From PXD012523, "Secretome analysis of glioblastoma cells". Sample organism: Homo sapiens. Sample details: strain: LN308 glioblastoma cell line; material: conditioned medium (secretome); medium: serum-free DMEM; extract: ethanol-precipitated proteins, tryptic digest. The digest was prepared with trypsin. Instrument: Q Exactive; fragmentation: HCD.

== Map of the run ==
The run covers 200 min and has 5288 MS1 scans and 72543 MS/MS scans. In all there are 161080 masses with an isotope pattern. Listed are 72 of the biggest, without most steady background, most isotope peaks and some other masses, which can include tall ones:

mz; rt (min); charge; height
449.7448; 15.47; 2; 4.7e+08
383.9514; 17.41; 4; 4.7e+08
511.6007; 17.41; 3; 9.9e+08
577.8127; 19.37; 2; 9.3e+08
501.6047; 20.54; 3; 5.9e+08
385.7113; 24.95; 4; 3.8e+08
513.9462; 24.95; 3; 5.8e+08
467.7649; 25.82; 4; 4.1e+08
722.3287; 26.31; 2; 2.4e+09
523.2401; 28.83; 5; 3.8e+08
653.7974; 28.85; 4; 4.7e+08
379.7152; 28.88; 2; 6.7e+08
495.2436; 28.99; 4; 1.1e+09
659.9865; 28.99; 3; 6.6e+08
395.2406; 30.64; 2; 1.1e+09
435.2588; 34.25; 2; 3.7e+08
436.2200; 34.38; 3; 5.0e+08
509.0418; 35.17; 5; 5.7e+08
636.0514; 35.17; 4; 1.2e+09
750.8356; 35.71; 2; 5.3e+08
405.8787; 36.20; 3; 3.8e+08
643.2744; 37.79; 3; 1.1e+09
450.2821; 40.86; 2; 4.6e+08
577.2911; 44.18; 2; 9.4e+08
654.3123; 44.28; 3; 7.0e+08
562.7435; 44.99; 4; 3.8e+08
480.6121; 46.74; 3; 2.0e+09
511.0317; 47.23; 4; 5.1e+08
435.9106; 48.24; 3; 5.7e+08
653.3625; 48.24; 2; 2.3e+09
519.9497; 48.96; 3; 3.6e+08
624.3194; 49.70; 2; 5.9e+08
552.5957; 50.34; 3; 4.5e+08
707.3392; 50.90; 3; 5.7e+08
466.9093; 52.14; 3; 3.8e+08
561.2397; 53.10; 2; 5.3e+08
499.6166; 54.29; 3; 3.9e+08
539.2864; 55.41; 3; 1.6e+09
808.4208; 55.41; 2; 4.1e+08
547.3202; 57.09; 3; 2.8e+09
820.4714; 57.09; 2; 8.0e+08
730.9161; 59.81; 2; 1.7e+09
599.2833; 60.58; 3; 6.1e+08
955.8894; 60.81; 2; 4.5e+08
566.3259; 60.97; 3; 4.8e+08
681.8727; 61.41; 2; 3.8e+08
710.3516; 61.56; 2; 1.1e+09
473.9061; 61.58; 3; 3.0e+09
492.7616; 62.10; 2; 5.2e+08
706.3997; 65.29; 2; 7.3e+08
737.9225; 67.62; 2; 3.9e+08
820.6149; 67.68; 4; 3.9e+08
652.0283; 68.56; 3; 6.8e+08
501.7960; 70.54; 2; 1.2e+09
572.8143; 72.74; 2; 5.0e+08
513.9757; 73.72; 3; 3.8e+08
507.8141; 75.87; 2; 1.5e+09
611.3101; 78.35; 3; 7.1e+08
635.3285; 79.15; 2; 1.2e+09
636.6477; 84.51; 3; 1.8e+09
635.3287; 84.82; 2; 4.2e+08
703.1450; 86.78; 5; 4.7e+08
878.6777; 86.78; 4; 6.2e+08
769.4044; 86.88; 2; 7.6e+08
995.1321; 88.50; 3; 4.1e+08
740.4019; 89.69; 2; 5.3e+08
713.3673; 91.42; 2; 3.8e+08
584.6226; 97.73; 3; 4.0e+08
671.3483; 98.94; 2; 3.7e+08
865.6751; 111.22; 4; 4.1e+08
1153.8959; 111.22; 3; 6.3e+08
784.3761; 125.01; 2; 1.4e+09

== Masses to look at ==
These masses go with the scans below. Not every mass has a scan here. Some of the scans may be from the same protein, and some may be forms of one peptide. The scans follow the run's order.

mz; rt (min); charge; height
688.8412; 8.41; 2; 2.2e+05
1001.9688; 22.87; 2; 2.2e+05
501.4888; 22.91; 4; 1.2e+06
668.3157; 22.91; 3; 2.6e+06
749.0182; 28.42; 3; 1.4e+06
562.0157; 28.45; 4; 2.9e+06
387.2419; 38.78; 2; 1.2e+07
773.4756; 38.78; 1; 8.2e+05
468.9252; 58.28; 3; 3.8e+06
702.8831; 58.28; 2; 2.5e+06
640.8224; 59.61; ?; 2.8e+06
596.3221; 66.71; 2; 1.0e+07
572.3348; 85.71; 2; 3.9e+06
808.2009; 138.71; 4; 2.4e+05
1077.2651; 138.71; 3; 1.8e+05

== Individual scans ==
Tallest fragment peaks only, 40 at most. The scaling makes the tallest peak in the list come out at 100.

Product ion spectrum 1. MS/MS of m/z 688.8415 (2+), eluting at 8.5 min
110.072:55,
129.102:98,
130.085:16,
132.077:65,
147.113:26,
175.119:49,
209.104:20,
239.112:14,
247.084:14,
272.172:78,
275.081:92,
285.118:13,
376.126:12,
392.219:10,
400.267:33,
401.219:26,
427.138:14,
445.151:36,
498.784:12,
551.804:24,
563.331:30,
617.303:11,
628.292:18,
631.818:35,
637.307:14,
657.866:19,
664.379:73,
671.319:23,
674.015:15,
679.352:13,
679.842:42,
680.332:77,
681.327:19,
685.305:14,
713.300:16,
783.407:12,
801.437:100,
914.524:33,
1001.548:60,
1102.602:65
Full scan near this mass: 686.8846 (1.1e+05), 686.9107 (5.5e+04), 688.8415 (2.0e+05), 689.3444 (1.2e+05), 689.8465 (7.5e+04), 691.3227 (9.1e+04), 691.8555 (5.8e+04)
Match: NC[+57.0215]TSLHTYKPR
Confidence: 99%
Other contenders: n/a
Peak annotations: 110.072 -> imm H, 175.119 -> y1, 239.112 -> int(HT), 247.084 -> a2, 272.172 -> y2, 275.081 -> b2, 376.126 -> b3, 392.219 -> y6-H2O 2+, 400.267 -> y3, 401.219 -> y6 2+, 445.151 -> b4-H2O, 551.804 -> y9 2+, 563.331 -> y4, 631.818 -> y10 2+, 664.379 -> y5, 679.842 -> p-H2O 2+, 680.332 -> p-NH3 2+, 685.305 -> a6, 713.300 -> b6, 801.437 -> y6, 914.524 -> y7, 1001.548 -> y8, 1102.602 -> y9

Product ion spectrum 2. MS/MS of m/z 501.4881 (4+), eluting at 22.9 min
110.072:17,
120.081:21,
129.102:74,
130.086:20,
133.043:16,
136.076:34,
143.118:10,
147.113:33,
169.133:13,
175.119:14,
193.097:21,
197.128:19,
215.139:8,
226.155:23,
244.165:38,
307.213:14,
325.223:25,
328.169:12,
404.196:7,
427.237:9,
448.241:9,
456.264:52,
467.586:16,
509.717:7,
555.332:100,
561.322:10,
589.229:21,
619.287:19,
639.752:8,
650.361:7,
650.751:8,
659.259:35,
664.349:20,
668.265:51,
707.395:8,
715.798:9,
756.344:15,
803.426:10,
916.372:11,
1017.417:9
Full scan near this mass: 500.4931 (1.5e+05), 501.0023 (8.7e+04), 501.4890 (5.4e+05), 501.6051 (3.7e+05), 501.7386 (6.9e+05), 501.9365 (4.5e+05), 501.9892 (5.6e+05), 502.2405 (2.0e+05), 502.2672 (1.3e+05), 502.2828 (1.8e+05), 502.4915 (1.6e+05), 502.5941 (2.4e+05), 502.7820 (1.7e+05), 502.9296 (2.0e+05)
Match: KPVMVIGTC[+57.0215]TC[+57.0215]HTNC[+57.0215]PK
Confidence: 99%
Other contenders: n/a
Peak annotations: 110.072 -> imm H, 129.102 -> y1-H2O, 130.086 -> y1-NH3, 133.043 -> imm C(cam), 147.113 -> y1, 169.133 -> int(PV-CO), 197.128 -> int(PV), 226.155 -> b2, 244.165 -> y2, 307.213 -> b3-H2O, 325.223 -> b3, 328.169 -> int(PVM), 404.196 -> y3, 427.237 -> int(PVMV), 456.264 -> b4, 555.332 -> b5, 589.229 -> y9 2+, 619.287 -> y5, 639.752 -> y10 2+, 659.259 -> y11-H2O 2+, 668.265 -> y11 2+, 715.798 -> y12-H2O 2+, 756.344 -> y6, 916.372 -> y7, 1017.417 -> y8

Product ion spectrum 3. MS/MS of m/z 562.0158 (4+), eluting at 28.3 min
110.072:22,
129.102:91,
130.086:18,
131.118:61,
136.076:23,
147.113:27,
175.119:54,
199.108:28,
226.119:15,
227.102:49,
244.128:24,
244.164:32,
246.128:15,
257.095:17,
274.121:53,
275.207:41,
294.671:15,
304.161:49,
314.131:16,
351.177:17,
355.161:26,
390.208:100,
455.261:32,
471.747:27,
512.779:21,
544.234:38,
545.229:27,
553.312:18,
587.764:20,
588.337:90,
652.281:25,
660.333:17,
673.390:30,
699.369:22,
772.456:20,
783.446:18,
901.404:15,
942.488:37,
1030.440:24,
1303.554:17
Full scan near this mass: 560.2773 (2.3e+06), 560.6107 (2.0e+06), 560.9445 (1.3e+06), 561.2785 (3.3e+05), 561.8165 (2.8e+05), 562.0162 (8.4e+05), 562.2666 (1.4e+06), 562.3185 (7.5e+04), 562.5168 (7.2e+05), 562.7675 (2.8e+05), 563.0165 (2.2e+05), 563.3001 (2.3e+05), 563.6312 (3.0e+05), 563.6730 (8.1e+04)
Match: LC[+57.0215]MVRPC[+57.0215]EQEPEQPTDKK
Confidence: 90%
Other contenders: n/a
Peak annotations: 129.102 -> y1-H2O, 130.086 -> y1-NH3, 147.113 -> y1, 246.128 -> a2, 274.121 -> b2, 275.207 -> y2, 294.671 -> y5 2+, 355.161 -> int(QEP), 471.747 -> y8 2+, 587.764 -> b9 2+, 588.337 -> y5, 652.281 -> b10 2+, 660.333 -> b5, 699.369 -> y6-NH3, 942.488 -> y8, 1303.554 -> b10

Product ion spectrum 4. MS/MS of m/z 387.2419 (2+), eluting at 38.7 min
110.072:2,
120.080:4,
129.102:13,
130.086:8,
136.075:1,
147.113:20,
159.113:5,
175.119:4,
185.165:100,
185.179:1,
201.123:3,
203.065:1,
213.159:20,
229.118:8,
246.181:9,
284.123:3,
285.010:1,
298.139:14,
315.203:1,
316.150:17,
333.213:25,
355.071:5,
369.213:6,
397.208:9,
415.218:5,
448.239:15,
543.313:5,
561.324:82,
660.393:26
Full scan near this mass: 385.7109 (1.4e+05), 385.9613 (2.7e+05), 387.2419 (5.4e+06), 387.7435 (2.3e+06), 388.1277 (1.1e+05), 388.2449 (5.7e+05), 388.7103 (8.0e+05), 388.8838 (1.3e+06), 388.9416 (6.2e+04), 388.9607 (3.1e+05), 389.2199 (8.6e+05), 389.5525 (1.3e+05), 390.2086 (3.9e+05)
Match: LVLDSVK
Confidence: 99%
Other contenders: n/a
Peak annotations: 129.102 -> y1-H2O, 130.086 -> y1-NH3, 147.113 -> y1, 185.165 -> a2, 201.123 -> int(LD-CO), 203.065 -> int(DS), 213.159 -> b2, 229.118 -> int(LD), 246.181 -> y2, 298.139 -> int(LDS-H2O), 315.203 -> y3-H2O, 316.150 -> int(LDS), 333.213 -> y3, 415.218 -> int(VLDS), 448.239 -> y4, 543.313 -> y5-H2O, 561.324 -> y5, 660.393 -> y6

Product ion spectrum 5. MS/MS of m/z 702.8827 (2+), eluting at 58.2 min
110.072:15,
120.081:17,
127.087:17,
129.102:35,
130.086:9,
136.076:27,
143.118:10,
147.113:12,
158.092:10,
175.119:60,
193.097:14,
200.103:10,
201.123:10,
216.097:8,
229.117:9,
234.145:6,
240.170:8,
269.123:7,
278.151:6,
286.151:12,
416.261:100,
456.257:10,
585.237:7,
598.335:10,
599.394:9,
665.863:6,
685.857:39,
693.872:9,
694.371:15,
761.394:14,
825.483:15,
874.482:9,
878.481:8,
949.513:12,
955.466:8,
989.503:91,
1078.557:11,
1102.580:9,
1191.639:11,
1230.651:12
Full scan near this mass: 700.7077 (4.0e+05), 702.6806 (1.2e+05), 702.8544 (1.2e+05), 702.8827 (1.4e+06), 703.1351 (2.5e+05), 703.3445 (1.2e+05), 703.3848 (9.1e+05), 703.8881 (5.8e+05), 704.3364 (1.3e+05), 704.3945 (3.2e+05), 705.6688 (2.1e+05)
Match: [+57.0215]-RLEAAYLDLQR
Confidence: 60%
Other contenders: n/a
Peak annotations: 136.076 -> imm Y, 158.092 -> y1-NH3, 175.119 -> y1, 201.123 -> int(LD-CO), 229.117 -> int(LD), 286.151 -> y2-NH3, 416.261 -> y3, 456.257 -> b3, 598.335 -> b5, 693.872 -> p-H2O 2+, 694.371 -> p-NH3 2+, 761.394 -> b6, 874.482 -> b7, 878.481 -> y7, 949.513 -> y8, 989.503 -> b8, 1078.557 -> y9, 1102.580 -> b9, 1191.639 -> y10, 1230.651 -> b10

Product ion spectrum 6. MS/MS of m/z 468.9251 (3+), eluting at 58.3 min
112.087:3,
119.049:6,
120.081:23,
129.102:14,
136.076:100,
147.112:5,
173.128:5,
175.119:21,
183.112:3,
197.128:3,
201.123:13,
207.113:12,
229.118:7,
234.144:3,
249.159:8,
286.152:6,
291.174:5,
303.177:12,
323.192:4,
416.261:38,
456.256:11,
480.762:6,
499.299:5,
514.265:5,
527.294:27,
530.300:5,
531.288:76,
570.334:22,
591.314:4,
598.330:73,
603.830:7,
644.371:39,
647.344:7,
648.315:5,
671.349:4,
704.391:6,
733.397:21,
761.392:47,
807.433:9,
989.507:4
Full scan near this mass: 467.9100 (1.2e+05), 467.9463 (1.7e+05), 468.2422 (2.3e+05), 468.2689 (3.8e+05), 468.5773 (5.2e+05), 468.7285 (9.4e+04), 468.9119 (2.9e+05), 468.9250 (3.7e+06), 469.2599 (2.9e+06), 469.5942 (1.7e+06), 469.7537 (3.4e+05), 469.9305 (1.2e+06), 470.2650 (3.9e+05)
Match: [+57.0215]-RLEAAYLDLQR
Confidence: 50%
Other contenders: RLE[+57.0215]AAYLDLQR (10%)
Peak annotations, assuming the first: 112.087 -> imm R-NH3, 136.076 -> imm Y, 175.119 -> y1, 201.123 -> int(LD-CO), 229.118 -> int(LD), 286.152 -> y2-NH3, 303.177 -> y2, 416.261 -> y3, 456.256 -> b3, 499.299 -> a4, 514.265 -> y4-NH3, 527.294 -> b4, 531.288 -> y4, 570.334 -> a5, 598.330 -> b5, 644.371 -> y5, 733.397 -> a6, 761.392 -> b6, 807.433 -> y6, 989.507 -> b8

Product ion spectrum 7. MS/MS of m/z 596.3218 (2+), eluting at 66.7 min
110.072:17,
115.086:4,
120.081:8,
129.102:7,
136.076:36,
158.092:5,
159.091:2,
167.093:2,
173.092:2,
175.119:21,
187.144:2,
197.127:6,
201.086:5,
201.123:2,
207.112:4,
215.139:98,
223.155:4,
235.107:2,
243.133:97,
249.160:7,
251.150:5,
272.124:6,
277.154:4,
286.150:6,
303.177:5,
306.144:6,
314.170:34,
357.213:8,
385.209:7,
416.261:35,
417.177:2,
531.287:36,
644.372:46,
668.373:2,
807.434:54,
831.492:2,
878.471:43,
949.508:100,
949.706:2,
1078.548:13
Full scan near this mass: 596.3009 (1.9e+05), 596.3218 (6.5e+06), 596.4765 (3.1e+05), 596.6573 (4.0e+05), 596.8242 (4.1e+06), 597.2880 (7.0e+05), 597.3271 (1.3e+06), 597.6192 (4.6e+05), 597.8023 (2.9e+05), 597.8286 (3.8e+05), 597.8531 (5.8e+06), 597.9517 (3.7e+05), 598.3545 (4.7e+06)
Match: LEAAYLDLQR
Confidence: 99%
Other contenders: n/a
Peak annotations: 136.076 -> imm Y, 158.092 -> y1-NH3, 173.092 -> int(EA-CO), 175.119 -> y1, 201.086 -> int(EA), 207.112 -> int(AY-CO), 215.139 -> a2, 235.107 -> int(AY), 243.133 -> b2, 249.160 -> int(YL-CO), 272.124 -> int(EAA), 277.154 -> int(YL), 286.150 -> y2-NH3, 303.177 -> y2, 306.144 -> int(AAY), 314.170 -> b3, 357.213 -> a4, 385.209 -> b4, 416.261 -> y3, 531.287 -> y4, 644.372 -> y5, 807.434 -> y6, 878.471 -> y7, 949.508 -> y8, 1078.548 -> y9

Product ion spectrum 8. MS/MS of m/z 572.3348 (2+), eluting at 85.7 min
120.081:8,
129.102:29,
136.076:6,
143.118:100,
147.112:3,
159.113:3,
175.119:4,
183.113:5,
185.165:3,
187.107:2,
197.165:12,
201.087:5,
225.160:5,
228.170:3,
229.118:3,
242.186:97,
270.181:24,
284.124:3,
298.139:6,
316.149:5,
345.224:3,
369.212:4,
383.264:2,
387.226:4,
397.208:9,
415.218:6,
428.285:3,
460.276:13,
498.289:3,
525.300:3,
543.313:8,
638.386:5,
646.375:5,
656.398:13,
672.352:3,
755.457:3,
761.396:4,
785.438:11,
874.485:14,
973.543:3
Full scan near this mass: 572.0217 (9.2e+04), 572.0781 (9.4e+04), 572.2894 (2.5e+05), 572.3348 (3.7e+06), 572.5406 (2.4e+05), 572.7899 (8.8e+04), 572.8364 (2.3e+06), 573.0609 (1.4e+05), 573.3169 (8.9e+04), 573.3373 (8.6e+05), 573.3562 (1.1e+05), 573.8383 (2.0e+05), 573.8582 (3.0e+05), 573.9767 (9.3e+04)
Match: [+57.0215]-LVLDSVKLEA
Confidence: 85%
Other contenders: n/a
Peak annotations: 143.118 -> a1, 159.113 -> int(SV-CO), 187.107 -> int(SV), 201.087 -> y2-H2O, 228.170 -> int(VK), 229.118 -> int(LD), 242.186 -> a2, 270.181 -> b2, 298.139 -> int(LDS-H2O), 316.149 -> int(LDS), 383.264 -> b3, 415.218 -> int(VLDS), 428.285 -> int(SVKL), 460.276 -> y4, 498.289 -> b4, 646.375 -> y6, 761.396 -> y7, 874.485 -> y8, 973.543 -> y9

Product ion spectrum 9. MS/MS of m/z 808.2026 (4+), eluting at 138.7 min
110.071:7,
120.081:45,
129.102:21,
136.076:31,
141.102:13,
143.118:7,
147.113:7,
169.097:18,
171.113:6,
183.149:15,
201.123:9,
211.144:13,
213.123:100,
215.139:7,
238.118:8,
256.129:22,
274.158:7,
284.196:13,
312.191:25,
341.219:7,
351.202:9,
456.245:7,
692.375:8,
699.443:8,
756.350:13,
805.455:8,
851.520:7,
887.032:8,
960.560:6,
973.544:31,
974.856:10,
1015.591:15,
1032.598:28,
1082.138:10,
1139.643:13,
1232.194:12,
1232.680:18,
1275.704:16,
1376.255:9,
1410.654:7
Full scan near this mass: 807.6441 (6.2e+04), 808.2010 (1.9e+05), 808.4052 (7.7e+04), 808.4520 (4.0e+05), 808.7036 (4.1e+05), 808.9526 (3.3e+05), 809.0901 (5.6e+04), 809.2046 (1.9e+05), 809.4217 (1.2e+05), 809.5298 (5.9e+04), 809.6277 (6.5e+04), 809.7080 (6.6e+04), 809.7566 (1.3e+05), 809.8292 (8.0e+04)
Match: [+42.0106]-AVVPASLSGQDVGSFAYLTIKDRIPQILTK
Confidence: 90%
Other contenders: n/a
Peak annotations: 120.081 -> imm F, 129.102 -> y1-H2O, 136.076 -> imm Y, 141.102 -> int(PA-CO), 147.113 -> y1, 169.097 -> int(PA), 183.149 -> int(IP-CO), 201.123 -> int(SL), 211.144 -> int(IP), 213.123 -> b2, 215.139 -> int(LT), 238.118 -> int(PAS-H2O), 256.129 -> int(PAS), 284.196 -> a3, 312.191 -> b3, 341.219 -> y6-H2O 2+, 456.245 -> int(PASLS), 699.443 -> y6, 851.520 -> y14 2+, 887.032 -> y15 2+, 960.560 -> y16 2+, 973.544 -> y27 3+, 1032.598 -> y18 2+, 1082.138 -> y19 2+, 1139.643 -> y20 2+, 1232.194 -> y22 2+, 1275.704 -> y23 2+

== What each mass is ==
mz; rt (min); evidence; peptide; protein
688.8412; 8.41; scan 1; NC[+57.0215]TSLHTYKPR; CCN3
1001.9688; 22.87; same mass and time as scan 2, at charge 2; KPVMVIGTC[+57.0215]TC[+57.0215]HTNC[+57.0215]PK; CCN3
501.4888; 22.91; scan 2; KPVMVIGTC[+57.0215]TC[+57.0215]HTNC[+57.0215]PK; CCN3
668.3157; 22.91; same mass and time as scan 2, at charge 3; KPVMVIGTC[+57.0215]TC[+57.0215]HTNC[+57.0215]PK; CCN3
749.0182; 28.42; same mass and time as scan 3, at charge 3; LC[+57.0215]MVRPC[+57.0215]EQEPEQPTDKK; CCN3
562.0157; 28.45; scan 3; LC[+57.0215]MVRPC[+57.0215]EQEPEQPTDKK; CCN3
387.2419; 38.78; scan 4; LVLDSVK; TBCA
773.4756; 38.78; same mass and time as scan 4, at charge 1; LVLDSVK; TBCA
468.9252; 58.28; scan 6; [+57.0215]-RLEAAYLDLQR (uncertain); TBCA, if the peptide is right
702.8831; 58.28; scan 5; [+57.0215]-RLEAAYLDLQR (uncertain); TBCA, if the peptide is right
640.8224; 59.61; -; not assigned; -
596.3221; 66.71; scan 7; LEAAYLDLQR; TBCA
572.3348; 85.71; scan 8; [+57.0215]-LVLDSVKLEA; TBCA
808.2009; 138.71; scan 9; [+42.0106]-AVVPASLSGQDVGSFAYLTIKDRIPQILTK; ARMT1
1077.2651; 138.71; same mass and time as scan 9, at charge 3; [+42.0106]-AVVPASLSGQDVGSFAYLTIKDRIPQILTK; ARMT1

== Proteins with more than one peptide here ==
- Scans 1, 2 and 3: 3 peptides of CCN family member 3 (CCN3, P48745). These scans cover residues 243-260, 280-290 and 323-339 of its 357 residues.
- Scans 4, 7 and 8: 3 peptides of Tubulin-specific chaperone A (TBCA, O75347). These scans cover residues 71-80 and 99-108 of its 108 residues. Scans 5 and 6 may belong here too.